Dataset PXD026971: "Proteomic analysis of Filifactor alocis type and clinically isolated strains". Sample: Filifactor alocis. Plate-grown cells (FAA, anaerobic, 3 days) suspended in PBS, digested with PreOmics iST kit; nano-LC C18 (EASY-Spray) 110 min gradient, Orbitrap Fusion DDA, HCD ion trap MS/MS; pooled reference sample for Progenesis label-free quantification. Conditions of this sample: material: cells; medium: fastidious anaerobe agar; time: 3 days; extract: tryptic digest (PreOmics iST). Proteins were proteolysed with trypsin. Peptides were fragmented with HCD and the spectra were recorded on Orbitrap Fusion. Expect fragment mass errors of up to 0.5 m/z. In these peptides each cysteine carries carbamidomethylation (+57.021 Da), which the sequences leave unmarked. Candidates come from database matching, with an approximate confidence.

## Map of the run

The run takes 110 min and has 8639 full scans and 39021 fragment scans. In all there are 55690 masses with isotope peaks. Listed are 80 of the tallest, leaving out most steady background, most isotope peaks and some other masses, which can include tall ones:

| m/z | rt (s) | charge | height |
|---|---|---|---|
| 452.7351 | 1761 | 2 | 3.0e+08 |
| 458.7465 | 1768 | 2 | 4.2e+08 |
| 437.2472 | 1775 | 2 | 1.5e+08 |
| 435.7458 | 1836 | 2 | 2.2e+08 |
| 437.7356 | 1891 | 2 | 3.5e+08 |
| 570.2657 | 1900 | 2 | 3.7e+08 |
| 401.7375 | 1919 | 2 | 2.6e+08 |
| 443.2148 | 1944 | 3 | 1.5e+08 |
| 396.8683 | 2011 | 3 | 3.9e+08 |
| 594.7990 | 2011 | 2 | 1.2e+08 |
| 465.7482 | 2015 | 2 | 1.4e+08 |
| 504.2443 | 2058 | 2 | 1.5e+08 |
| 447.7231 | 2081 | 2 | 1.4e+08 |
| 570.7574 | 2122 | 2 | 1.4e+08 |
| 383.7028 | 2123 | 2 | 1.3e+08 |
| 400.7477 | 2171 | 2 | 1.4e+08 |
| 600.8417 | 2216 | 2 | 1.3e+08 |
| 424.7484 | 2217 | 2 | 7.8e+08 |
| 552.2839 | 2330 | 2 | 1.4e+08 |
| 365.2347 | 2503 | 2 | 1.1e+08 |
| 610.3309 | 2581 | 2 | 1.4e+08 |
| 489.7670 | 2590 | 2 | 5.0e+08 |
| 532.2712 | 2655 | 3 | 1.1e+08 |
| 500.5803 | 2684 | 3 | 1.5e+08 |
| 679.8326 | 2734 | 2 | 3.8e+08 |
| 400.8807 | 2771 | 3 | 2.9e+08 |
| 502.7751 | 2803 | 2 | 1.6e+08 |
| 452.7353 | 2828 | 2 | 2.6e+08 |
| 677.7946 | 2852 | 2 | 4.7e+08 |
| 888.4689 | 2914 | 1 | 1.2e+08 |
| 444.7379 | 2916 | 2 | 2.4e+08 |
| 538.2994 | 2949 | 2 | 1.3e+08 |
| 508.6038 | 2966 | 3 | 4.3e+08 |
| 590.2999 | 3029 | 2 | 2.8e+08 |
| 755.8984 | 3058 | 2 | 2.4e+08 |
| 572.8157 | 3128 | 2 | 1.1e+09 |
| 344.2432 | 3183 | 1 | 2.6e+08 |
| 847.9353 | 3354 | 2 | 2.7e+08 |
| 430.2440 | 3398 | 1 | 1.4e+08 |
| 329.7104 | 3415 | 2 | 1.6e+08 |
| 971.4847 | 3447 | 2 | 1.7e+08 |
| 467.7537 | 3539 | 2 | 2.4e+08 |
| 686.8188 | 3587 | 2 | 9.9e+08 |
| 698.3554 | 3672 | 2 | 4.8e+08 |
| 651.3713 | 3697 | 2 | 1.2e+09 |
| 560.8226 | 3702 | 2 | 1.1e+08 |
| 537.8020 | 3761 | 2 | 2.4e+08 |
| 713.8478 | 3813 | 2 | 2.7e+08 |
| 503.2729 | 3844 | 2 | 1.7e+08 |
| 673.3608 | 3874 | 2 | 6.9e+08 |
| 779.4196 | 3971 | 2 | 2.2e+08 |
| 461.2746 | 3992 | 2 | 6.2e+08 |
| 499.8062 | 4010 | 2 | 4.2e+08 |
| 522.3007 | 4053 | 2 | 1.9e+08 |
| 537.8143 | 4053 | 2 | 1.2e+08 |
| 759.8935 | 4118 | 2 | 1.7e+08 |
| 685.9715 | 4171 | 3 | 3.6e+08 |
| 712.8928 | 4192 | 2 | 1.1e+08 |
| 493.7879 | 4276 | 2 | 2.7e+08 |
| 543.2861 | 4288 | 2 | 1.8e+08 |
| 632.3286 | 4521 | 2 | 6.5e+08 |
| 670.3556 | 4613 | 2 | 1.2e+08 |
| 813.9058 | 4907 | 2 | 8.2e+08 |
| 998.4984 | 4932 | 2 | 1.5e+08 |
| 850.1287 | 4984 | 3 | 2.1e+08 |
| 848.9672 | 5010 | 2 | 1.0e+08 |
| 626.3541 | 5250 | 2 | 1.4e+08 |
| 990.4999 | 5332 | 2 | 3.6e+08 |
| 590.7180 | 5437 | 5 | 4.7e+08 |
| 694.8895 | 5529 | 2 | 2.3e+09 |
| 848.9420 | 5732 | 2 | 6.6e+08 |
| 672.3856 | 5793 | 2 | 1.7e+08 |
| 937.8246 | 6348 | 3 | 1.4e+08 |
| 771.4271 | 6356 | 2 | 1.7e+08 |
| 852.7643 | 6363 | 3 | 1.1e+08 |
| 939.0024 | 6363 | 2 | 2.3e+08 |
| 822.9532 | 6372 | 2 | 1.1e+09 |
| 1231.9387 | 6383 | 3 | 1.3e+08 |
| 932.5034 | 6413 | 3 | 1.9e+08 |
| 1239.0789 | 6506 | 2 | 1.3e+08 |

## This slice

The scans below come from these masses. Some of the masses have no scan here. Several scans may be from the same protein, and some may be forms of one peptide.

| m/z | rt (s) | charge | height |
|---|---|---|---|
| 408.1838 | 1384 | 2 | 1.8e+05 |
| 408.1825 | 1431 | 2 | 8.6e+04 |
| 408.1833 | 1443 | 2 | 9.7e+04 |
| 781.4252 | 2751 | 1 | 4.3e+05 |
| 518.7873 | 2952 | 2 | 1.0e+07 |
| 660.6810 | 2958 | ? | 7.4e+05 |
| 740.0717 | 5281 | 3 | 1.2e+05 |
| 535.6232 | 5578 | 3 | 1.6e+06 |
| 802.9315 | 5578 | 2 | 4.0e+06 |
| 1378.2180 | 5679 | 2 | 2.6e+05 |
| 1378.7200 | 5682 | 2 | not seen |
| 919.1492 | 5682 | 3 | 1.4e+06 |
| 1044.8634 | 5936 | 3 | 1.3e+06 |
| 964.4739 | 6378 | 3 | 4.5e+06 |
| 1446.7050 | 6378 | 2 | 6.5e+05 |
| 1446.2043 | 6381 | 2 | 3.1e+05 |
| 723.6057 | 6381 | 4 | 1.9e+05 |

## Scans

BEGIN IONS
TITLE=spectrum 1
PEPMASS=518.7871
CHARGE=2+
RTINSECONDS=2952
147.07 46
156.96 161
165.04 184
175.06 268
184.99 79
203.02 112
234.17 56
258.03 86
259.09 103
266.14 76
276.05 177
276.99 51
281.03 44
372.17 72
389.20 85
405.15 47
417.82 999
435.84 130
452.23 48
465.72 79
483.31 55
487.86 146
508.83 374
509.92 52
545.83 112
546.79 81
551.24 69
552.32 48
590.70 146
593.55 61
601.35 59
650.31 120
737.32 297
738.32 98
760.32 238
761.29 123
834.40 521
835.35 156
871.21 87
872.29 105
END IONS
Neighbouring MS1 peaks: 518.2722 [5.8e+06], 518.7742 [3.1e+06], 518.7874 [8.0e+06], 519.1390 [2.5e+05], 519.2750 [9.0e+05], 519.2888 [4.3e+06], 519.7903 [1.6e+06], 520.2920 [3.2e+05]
Peak assignments:
m/z 147.07: y(1)
m/z 234.17: y(2)
m/z 452.23: y(4)
m/z 551.24: y(5)
m/z 276.05: y(5)²⁺
m/z 650.31: y(6)
m/z 737.32: y(7)
m/z 834.40: y(8)
m/z 417.82: y(8)²⁺
m/z 203.02: b(2)
m/z 184.99: b(2)-H2O
m/z 872.29: b(9)-H2O
m/z 175.06: a(2)
m/z 738.32: y(7) 13C
m/z 835.35: y(8) 13C
Candidates: {"TTPSVVAFSK": "very likely"}
Protein: Chaperone protein DnaK (dnaK, D6GR87)

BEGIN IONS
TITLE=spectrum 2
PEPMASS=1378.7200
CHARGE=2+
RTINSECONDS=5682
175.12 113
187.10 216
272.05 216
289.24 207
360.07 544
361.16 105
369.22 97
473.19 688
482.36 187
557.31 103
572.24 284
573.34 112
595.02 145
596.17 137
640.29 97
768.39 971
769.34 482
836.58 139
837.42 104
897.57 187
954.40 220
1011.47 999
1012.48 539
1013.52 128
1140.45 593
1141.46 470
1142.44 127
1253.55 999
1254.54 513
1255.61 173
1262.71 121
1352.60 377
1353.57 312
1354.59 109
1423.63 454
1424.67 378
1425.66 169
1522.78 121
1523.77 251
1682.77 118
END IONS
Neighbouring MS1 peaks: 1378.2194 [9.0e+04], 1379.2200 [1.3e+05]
Peak assignments:
m/z 175.12: y(1)
m/z 289.24: y(2)
m/z 360.07: y(3)
m/z 473.19: y(4)
m/z 572.24: y(5)
m/z 768.39: y(7)
m/z 897.57: y(8)
m/z 954.40: y(9)
m/z 1011.47: y(10)
m/z 1140.45: y(11)
m/z 1253.55: y(12)
m/z 1352.60: y(13)
m/z 1423.63: y(14)
m/z 1522.78: y(15)
m/z 1682.77: y(16)
m/z 272.05: b(3)
m/z 187.10: a(2)
m/z 361.16: y(3) 13C
m/z 573.34: y(5) 13C
m/z 769.34: y(7) 13C
m/z 1012.48: y(10) 13C
m/z 1141.46: y(11) 13C
m/z 1254.54: y(12) 13C
m/z 1353.57: y(13) 13C
m/z 1424.67: y(14) 13C
Candidates: {"TIGIDLGTTNSCVAVLEGGEPVVIANR at M+1": "near certain"}
Protein: Chaperone protein DnaK (dnaK, D6GR87)

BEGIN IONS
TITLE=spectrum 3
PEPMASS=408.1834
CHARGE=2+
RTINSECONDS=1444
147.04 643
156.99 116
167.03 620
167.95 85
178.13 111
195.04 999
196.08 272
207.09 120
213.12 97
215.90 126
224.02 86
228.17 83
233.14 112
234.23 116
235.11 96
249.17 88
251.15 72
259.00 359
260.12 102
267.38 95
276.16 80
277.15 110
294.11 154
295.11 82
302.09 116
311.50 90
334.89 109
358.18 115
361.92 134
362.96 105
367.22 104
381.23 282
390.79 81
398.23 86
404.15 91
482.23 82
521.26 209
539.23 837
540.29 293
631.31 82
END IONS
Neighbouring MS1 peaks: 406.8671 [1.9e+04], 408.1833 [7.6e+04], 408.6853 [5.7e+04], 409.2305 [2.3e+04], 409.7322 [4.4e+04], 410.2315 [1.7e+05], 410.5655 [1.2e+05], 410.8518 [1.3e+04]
Peak assignments:
m/z 147.04: y(1)
m/z 294.11: y(2)
m/z 381.23: y(3)
m/z 482.23: y(4)
m/z 539.23: y(5)
m/z 276.16: y(2)-H2O
m/z 521.26: y(5)-H2O
m/z 259.00: b(2)-H2O
m/z 277.15: y(2)-NH3 or b(2)
m/z 540.29: y(5) 13C
Candidates: {"EM[Oxidation]GTSFK": "very likely"}
Protein: Chaperone protein DnaK (dnaK, D6GR87)

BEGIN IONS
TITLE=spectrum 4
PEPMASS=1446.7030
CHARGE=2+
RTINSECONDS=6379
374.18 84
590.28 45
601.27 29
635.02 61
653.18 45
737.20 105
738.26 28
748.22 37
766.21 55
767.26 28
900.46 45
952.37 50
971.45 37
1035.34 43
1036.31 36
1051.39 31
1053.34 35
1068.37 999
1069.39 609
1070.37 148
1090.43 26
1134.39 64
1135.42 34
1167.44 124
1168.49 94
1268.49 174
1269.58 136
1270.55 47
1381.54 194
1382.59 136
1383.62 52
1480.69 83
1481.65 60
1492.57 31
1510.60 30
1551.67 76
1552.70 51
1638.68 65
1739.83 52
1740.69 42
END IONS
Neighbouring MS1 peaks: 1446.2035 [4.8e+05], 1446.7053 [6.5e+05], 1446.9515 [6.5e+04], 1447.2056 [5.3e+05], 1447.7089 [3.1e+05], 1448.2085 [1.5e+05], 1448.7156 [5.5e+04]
Peak assignments:
m/z 374.18: y(3)
m/z 590.28: y(5)
m/z 737.20: y(6)
m/z 900.46: y(7)
m/z 971.45: y(8)
m/z 1068.37: y(9)
m/z 1167.44: y(10)
m/z 1268.49: y(11)
m/z 1381.54: y(12)
m/z 1480.69: y(13)
m/z 1551.67: y(14)
m/z 1638.68: y(15)
m/z 1739.83: y(16)
m/z 653.18: b(6)
m/z 766.21: b(7)
m/z 952.37: b(9)
m/z 1053.34: b(10)
m/z 1510.60: b(15)
m/z 1051.39: y(9)-NH3
m/z 635.02: b(6)-H2O
m/z 748.22: b(7)-H2O
m/z 1035.34: b(10)-H2O
m/z 1134.39: b(11)-H2O
m/z 1492.57: b(15)-H2O
m/z 767.26: b(7) 13C
m/z 1069.39: y(9) 13C
m/z 1135.42: b(11)-H2O 13C
m/z 1168.49: y(10) 13C
m/z 1269.58: y(11) 13C
m/z 1382.59: y(12) 13C
m/z 1481.65: y(13) 13C
m/z 1552.70: y(14) 13C
m/z 1740.69: y(16) 13C
Candidates: {"SDAESYLGETVTSAVITVPAYFTDAQR at M+1": "near certain"}
Protein: Chaperone protein DnaK (dnaK, D6GR87)

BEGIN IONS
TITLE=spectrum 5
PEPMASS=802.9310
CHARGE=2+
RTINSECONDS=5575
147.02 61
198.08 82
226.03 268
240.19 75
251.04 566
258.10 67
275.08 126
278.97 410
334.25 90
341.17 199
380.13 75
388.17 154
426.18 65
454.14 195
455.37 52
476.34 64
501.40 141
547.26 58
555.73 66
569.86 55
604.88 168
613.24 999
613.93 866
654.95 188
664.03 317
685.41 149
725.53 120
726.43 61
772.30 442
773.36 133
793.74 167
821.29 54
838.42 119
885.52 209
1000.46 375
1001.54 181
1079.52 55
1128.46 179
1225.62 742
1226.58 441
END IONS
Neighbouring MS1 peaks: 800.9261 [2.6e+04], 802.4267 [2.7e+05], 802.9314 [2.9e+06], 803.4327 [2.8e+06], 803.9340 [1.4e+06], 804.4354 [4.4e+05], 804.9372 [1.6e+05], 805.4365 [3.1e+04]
Peak assignments:
m/z 147.02: y(1)
m/z 275.08: y(2)
m/z 388.17: y(3)
m/z 501.40: y(4)
m/z 685.41: y(6)
m/z 772.30: y(7)
m/z 885.52: y(8)
m/z 1000.46: y(9)
m/z 1128.46: y(10)
m/z 1225.62: y(11)
m/z 613.24: y(11)²⁺
m/z 664.03: y(12)²⁺
m/z 278.97: b(2)
m/z 380.13: b(3)
m/z 258.10: y(2)-NH3
m/z 555.73: y(10)-H2O²⁺
m/z 654.95: y(12)-H2O²⁺
m/z 251.04: a(2)
m/z 793.74: precursor-H2O²⁺
m/z 773.36: y(7) 13C
m/z 1001.54: y(9) 13C
m/z 1226.58: y(11) 13C
Candidates: {"DYTPQDISAIILQK": "near certain"}
Protein: Chaperone protein DnaK (dnaK, D6GR87)

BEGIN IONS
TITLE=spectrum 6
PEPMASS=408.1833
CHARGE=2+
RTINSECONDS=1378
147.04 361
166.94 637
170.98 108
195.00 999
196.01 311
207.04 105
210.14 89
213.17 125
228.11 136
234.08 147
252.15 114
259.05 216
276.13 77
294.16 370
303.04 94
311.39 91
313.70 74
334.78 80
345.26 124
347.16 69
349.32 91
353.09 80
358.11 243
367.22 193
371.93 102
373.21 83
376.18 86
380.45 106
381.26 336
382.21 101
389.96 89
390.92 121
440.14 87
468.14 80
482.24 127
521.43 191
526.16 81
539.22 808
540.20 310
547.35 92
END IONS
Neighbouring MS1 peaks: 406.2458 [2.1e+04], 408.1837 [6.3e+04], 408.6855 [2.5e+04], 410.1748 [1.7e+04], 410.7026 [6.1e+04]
The same precursor as scan 3. Recurring here: scan 3's y(1), y(2), y(3), y(4) and y(5).
Peak assignments:
m/z 147.04: y(1)
m/z 294.16: y(2)
m/z 381.26: y(3)
m/z 482.24: y(4)
m/z 539.22: y(5)
m/z 276.13: y(2)-H2O
m/z 259.05: b(2)-H2O
m/z 382.21: y(3) 13C
m/z 540.20: y(5) 13C
Candidates: {"EM[Oxidation]GTSFK": "very likely"}
Protein: Chaperone protein DnaK (dnaK, D6GR87)

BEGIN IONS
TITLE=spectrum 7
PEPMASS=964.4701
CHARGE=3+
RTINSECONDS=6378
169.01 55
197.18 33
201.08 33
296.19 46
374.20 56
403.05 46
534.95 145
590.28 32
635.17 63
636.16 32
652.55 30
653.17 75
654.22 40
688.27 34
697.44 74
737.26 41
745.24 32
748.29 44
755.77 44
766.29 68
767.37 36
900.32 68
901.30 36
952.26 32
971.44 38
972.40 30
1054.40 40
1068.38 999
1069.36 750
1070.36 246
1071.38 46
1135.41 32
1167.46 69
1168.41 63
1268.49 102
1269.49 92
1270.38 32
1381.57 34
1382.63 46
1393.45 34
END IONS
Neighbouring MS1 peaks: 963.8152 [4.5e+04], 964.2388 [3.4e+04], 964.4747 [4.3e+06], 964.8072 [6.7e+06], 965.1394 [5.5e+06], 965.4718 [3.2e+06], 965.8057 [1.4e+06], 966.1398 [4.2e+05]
Peak assignments:
m/z 374.20: y(3)
m/z 590.28: y(5)
m/z 737.26: y(6)
m/z 900.32: y(7)
m/z 971.44: y(8)
m/z 1068.38: y(9)
m/z 534.95: y(9)²⁺
m/z 1167.46: y(10)
m/z 1268.49: y(11)
m/z 1381.57: y(12)
m/z 403.05: b(4)
m/z 653.17: b(6)
m/z 766.29: b(7)
m/z 952.26: b(9)
m/z 755.77: b(15)²⁺
m/z 1054.40: y(20)-H2O²⁺
m/z 635.17: b(6)-H2O
m/z 748.29: b(7)-H2O
m/z 636.16: b(6)-H2O 13C
m/z 654.22: b(6) 13C
m/z 901.30: y(7) 13C
m/z 1069.36: y(9) 13C
m/z 1168.41: y(10) 13C
m/z 1269.49: y(11) 13C
Candidates: {"SDAESYLGETVTSAVITVPAYFTDAQR": "near certain"}
Protein: Chaperone protein DnaK (dnaK, D6GR87)

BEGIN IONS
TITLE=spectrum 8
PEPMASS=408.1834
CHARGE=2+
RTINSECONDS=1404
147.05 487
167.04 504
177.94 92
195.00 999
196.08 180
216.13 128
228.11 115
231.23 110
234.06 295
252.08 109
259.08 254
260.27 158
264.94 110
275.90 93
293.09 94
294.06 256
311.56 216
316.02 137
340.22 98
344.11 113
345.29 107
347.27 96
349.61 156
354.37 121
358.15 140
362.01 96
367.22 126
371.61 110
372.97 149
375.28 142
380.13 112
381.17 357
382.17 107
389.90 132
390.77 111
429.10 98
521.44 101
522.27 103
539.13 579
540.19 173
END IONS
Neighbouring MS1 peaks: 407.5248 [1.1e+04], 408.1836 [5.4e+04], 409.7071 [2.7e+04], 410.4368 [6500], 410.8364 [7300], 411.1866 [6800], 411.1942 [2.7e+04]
The same precursor as scan 3. The peaks in common include scan 3's y(1), y(2), y(3) and y(5).
Peak assignments:
m/z 147.05: y(1)
m/z 294.06: y(2)
m/z 381.17: y(3)
m/z 539.13: y(5)
m/z 259.08: b(2)-H2O
m/z 316.02: b(3)-H2O
m/z 522.27: b(5) or y(5)-NH3
m/z 382.17: y(3) 13C
m/z 540.19: y(5) 13C
Candidates: {"EM[Oxidation]GTSFK": "very likely"}
Protein: Chaperone protein DnaK (dnaK, D6GR87)

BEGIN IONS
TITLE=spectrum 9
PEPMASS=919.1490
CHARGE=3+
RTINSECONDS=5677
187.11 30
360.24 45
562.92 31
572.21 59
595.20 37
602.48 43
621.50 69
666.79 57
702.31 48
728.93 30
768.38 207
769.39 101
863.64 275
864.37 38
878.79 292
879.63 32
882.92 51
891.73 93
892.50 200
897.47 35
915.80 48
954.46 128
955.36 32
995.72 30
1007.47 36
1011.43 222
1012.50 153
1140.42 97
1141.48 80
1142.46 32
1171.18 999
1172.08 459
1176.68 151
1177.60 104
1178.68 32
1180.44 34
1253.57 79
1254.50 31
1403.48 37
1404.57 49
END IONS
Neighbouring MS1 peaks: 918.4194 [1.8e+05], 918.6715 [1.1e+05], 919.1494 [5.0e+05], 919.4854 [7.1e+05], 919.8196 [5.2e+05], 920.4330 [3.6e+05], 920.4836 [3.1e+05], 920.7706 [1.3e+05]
Peak assignments:
m/z 360.24: y(3)
m/z 572.21: y(5)
m/z 768.38: y(7)
m/z 897.47: y(8)
m/z 954.46: y(9)
m/z 1011.43: y(10)
m/z 1140.42: y(11)
m/z 1253.57: y(12)
m/z 666.79: b(13)²⁺
m/z 1403.48: b(14)
m/z 702.31: b(14)²⁺
m/z 595.20: b(6)-H2O
m/z 892.50: b(18)-H2O²⁺
m/z 187.11: a(2)
m/z 769.39: y(7) 13C
m/z 955.36: y(9) 13C
m/z 1012.50: y(10) 13C
m/z 1141.48: y(11) 13C
m/z 1254.50: y(12) 13C
Candidates: {"TIGIDLGTTNSCVAVLEGGEPVVIANR": "very likely"}
Protein: Chaperone protein DnaK (dnaK, D6GR87)

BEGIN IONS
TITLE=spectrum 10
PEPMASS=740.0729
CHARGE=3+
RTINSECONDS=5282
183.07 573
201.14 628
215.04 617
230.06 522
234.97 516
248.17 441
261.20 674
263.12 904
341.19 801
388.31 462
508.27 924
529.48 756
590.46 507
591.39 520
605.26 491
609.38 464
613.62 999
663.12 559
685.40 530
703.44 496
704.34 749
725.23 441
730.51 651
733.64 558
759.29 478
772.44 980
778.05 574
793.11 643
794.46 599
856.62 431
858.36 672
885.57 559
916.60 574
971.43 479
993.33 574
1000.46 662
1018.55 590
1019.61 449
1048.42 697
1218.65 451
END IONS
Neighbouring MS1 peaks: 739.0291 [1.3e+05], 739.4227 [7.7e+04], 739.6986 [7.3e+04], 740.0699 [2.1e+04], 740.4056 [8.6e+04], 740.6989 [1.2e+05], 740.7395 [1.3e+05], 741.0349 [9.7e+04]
Against scan 5, the neutral mass is about 613.35 Da heavier. The peaks in common include that scan's y(3), y(6), y(7), y(8), y(9) and y(11)²⁺. Moved by the same mass: that scan's b(3) to 993.33 (b(9) here).
Peak assignments:
m/z 388.31: y(3)
m/z 685.40: y(6)
m/z 772.44: y(7)
m/z 885.57: y(8)
m/z 1000.46: y(9)
m/z 613.62: y(11)²⁺
m/z 201.14: b(2)
m/z 993.33: b(9)
m/z 1218.65: b(11)
Candidates: {"VTIDGKDYTPQDISAIILQK": "very likely"}
Protein: Chaperone protein DnaK (dnaK, D6GR87)

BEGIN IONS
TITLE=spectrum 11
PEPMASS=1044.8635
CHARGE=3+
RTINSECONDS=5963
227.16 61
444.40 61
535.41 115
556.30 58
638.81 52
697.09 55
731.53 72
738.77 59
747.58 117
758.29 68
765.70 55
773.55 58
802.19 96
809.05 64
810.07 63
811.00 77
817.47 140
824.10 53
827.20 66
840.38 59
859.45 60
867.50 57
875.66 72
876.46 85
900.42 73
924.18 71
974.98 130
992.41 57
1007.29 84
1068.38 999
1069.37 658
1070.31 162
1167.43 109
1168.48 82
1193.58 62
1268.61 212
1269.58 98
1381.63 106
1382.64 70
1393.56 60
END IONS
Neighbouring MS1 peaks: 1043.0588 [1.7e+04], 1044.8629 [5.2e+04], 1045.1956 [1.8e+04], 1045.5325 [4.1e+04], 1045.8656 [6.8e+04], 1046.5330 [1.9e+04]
Relative to scan 7, the neutral mass is about 241.18 Da heavier. Recurring here: that scan's y(7), y(9), y(10), y(11) and y(12). Shifted by that mass: scan 7's b(9) to 1193.58 (b(11) here).
Peak assignments:
m/z 900.42: y(7)
m/z 1068.38: y(9)
m/z 1167.43: y(10)
m/z 1268.61: y(11)
m/z 1381.63: y(12)
m/z 444.40: b(4)
m/z 731.53: b(7)
m/z 1193.58: b(11)
m/z 1393.56: b(13)
m/z 747.58: b(14)²⁺
m/z 827.20: b(16)²⁺
m/z 811.00: y(15)-H2O²⁺
m/z 738.77: b(14)-H2O²⁺
m/z 867.50: b(17)-H2O²⁺
m/z 876.46: b(17)²⁺ or b(8)-H2O
m/z 974.98: b(19)-NH3²⁺ or b(19)-H2O²⁺
m/z 1007.29: b(9) or y(28)³⁺
m/z 1069.37: y(9) 13C
m/z 1168.48: y(10) 13C
m/z 1269.58: y(11) 13C
m/z 1382.64: y(12) 13C
Candidates: {"LKSDAESYLGETVTSAVITVPAYFTDAQR": "very likely"}
Protein: Chaperone protein DnaK (dnaK, D6GR87)

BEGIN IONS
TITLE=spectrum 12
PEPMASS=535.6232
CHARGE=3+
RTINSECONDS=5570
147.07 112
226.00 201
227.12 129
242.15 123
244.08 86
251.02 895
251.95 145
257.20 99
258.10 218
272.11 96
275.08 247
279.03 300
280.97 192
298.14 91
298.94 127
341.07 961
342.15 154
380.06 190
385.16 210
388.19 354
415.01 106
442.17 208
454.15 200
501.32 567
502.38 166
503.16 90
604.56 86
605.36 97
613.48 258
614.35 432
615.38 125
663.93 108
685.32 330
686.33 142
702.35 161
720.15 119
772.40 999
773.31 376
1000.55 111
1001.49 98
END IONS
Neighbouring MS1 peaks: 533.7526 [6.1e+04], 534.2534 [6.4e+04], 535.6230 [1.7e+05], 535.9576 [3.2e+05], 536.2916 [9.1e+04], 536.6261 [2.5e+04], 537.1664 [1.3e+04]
Same neutral mass as scan 5, at another charge and at about the same time. Shared peaks include that scan's y(2), y(3), y(4), y(6), y(7), y(9), y(11)²⁺ and y(12)²⁺.
Peak assignments:
m/z 147.07: y(1)
m/z 275.08: y(2)
m/z 388.19: y(3)
m/z 501.32: y(4)
m/z 614.35: y(5)
m/z 685.32: y(6)
m/z 772.40: y(7)
m/z 1000.55: y(9)
m/z 613.48: y(11)²⁺
m/z 663.93: y(12)²⁺
m/z 279.03: b(2)
m/z 380.06: b(3)
m/z 720.15: b(6)
m/z 258.10: y(2)-NH3
m/z 251.02: a(2)
m/z 502.38: y(4) 13C
m/z 615.38: y(5) 13C
m/z 686.33: y(6) 13C
m/z 773.31: y(7) 13C
Candidates: {"DYTPQDISAIILQK": "near certain"}
Protein: Chaperone protein DnaK (dnaK, D6GR87)

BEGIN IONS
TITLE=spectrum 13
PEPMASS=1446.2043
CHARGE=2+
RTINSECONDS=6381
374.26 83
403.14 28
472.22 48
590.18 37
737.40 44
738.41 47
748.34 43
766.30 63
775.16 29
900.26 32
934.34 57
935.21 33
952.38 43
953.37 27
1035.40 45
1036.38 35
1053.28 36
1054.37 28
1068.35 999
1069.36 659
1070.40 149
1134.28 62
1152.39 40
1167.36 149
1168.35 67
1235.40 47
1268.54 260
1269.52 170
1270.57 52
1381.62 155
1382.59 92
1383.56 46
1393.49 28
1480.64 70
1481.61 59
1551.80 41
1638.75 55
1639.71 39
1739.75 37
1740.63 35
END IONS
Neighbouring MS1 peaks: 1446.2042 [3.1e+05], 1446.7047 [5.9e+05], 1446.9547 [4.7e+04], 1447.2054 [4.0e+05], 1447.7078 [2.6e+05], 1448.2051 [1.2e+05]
Same neutral mass as scan 7, at another charge and at about the same time. Recurring here: that scan's y(3), y(5), y(6), y(7), y(9), y(10), y(11) and y(12).
Peak assignments:
m/z 374.26: y(3)
m/z 590.18: y(5)
m/z 737.40: y(6)
m/z 900.26: y(7)
m/z 1068.35: y(9)
m/z 1167.36: y(10)
m/z 1268.54: y(11)
m/z 1381.62: y(12)
m/z 1480.64: y(13)
m/z 1551.80: y(14)
m/z 1638.75: y(15)
m/z 1739.75: y(16)
m/z 403.14: b(4)
m/z 766.30: b(7)
m/z 952.38: b(9)
m/z 1053.28: b(10)
m/z 1152.39: b(11)
m/z 748.34: b(7)-H2O
m/z 934.34: b(9)-H2O
m/z 1035.40: b(10)-H2O
m/z 1134.28: b(11)-H2O
m/z 1235.40: b(12)-H2O
m/z 1393.49: b(14)-H2O
m/z 738.41: a(7)
m/z 935.21: b(9)-H2O 13C
m/z 1036.38: b(10)-H2O 13C
m/z 1054.37: b(10) 13C
m/z 1069.36: y(9) 13C
m/z 1168.35: y(10) 13C
m/z 1269.52: y(11) 13C
m/z 1382.59: y(12) 13C
m/z 1481.61: y(13) 13C
m/z 1639.71: y(15) 13C
m/z 1740.63: y(16) 13C
Candidates: {"SDAESYLGETVTSAVITVPAYFTDAQR": "near certain"}
Protein: Chaperone protein DnaK (dnaK, D6GR87)

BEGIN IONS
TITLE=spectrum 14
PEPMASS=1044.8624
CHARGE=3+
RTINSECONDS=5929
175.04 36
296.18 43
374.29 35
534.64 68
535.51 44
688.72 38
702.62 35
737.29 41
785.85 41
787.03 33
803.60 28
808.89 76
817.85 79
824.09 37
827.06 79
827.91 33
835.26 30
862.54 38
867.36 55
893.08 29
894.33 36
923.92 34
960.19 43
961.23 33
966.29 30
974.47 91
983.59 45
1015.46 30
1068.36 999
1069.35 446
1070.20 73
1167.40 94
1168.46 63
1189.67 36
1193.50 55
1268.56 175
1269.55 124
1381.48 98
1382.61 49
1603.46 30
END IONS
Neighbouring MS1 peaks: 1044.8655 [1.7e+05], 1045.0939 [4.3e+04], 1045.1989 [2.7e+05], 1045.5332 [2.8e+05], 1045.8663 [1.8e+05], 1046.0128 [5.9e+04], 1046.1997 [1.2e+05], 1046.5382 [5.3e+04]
Same precursor as scan 11. Shared peaks include scan 11's b(11), b(16)²⁺, y(9), y(10), y(11) and y(12).
Peak assignments:
m/z 175.04: y(1)
m/z 737.29: y(6)
m/z 1068.36: y(9)
m/z 534.64: y(9)²⁺
m/z 1167.40: y(10)
m/z 1268.56: y(11)
m/z 1381.48: y(12)
m/z 894.33: b(8)
m/z 1193.50: b(11)
m/z 827.06: b(16)²⁺
m/z 983.59: b(19)²⁺
m/z 817.85: b(16)-H2O²⁺
m/z 867.36: b(17)-H2O²⁺
m/z 923.92: b(18)-H2O²⁺
m/z 974.47: b(19)-H2O²⁺
m/z 1189.67: b(23)-H2O²⁺
m/z 1069.35: y(9) 13C
m/z 1168.46: y(10) 13C
m/z 1269.55: y(11) 13C
m/z 1382.61: y(12) 13C
Candidates: {"LKSDAESYLGETVTSAVITVPAYFTDAQR": "very likely"}
Protein: Chaperone protein DnaK (dnaK, D6GR87)

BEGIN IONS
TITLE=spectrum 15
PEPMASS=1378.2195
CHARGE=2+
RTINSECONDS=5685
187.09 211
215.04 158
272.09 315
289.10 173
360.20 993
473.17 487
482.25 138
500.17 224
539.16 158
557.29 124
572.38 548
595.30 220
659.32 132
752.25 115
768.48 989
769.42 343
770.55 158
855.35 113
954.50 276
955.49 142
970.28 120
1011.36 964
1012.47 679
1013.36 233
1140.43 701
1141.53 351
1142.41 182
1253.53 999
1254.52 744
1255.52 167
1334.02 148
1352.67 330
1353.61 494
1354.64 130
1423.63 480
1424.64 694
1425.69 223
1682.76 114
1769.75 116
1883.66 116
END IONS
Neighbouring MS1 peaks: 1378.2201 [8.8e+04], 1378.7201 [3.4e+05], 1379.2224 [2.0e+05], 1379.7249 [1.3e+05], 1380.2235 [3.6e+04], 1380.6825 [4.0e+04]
Same neutral mass as scan 9, in a different charge state and at about the same time. Recurring here: that scan's y(3), y(5), y(7), y(9), y(10), y(11) and y(12).
Peak assignments:
m/z 289.10: y(2)
m/z 360.20: y(3)
m/z 473.17: y(4)
m/z 572.38: y(5)
m/z 768.48: y(7)
m/z 954.50: y(9)
m/z 1011.36: y(10)
m/z 1140.43: y(11)
m/z 1253.53: y(12)
m/z 1352.67: y(13)
m/z 1423.63: y(14)
m/z 1682.76: y(16)
m/z 1769.75: y(17)
m/z 1883.66: y(18)
m/z 215.04: b(2)
m/z 272.09: b(3)
m/z 500.17: b(5)
m/z 482.25: b(5)-H2O
m/z 595.30: b(6)-H2O
m/z 855.35: b(9)-NH3
m/z 187.09: a(2)
m/z 769.42: y(7) 13C
m/z 955.49: y(9) 13C
m/z 1012.47: y(10) 13C
m/z 1141.53: y(11) 13C
m/z 1254.52: y(12) 13C
Candidates: {"TIGIDLGTTNSCVAVLEGGEPVVIANR": "near certain"}
Protein: Chaperone protein DnaK (dnaK, D6GR87)

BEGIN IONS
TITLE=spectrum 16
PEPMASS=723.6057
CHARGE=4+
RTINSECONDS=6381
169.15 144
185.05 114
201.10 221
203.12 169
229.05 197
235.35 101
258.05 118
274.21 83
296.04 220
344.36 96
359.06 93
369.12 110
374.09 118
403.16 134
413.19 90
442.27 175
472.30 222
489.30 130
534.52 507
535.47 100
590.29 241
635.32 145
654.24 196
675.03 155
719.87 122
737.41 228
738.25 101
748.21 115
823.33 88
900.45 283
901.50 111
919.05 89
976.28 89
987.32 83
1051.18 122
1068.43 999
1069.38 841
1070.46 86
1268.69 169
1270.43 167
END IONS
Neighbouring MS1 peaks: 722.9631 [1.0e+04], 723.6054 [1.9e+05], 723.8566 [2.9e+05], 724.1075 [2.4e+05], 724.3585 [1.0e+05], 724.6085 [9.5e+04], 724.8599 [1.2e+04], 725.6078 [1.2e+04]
The same neutral mass as scan 13, in a different charge state and at about the same time. The peaks in common include that scan's b(4), y(5), y(6), y(7), y(9) and y(11).
Peak assignments:
m/z 489.30: y(4)
m/z 590.29: y(5)
m/z 737.41: y(6)
m/z 369.12: y(6)²⁺
m/z 900.45: y(7)
m/z 1068.43: y(9)
m/z 534.52: y(9)²⁺
m/z 1268.69: y(11)
m/z 203.12: b(2)
m/z 274.21: b(3)
m/z 403.16: b(4)
m/z 823.33: b(8)
m/z 185.05: b(2)-H2O
m/z 472.30: y(4)-NH3 or b(5)-H2O
m/z 738.25: y(6) 13C
m/z 901.50: y(7) 13C
m/z 1069.38: y(9) 13C
Candidates: {"SDAESYLGETVTSAVITVPAYFTDAQR": "very likely"}
Protein: Chaperone protein DnaK (dnaK, D6GR87)

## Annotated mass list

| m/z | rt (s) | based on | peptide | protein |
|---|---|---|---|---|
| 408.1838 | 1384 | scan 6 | EM[Oxidation]GTSFK | dnaK |
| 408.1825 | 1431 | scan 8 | EM[Oxidation]GTSFK | dnaK |
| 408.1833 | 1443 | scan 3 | EM[Oxidation]GTSFK | dnaK |
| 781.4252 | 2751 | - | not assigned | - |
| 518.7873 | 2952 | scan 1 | TTPSVVAFSK | dnaK |
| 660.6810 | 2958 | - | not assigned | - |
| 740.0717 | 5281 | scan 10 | VTIDGKDYTPQDISAIILQK | dnaK |
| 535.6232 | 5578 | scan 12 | DYTPQDISAIILQK | dnaK |
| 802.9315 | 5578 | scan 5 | DYTPQDISAIILQK | dnaK |
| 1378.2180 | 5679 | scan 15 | TIGIDLGTTNSCVAVLEGGEPVVIANR | dnaK |
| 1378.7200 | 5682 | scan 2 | TIGIDLGTTNSCVAVLEGGEPVVIANR at M+1 | dnaK |
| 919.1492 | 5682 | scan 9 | TIGIDLGTTNSCVAVLEGGEPVVIANR | dnaK |
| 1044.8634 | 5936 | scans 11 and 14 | LKSDAESYLGETVTSAVITVPAYFTDAQR | dnaK |
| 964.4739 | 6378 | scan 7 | SDAESYLGETVTSAVITVPAYFTDAQR | dnaK |
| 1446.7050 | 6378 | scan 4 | SDAESYLGETVTSAVITVPAYFTDAQR at M+1 | dnaK |
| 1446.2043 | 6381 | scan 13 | SDAESYLGETVTSAVITVPAYFTDAQR | dnaK |
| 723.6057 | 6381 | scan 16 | SDAESYLGETVTSAVITVPAYFTDAQR | dnaK |

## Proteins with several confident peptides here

- Scans 1, 2, 3, 4, 5, 6, 7, 8, 9, 10, 11, 12, 13, 14, 15 and 16: 7 peptides of Chaperone protein DnaK (dnaK, D6GR87). These scans cover residues 4-30, 35-44 and 72-127 of its 611 residues.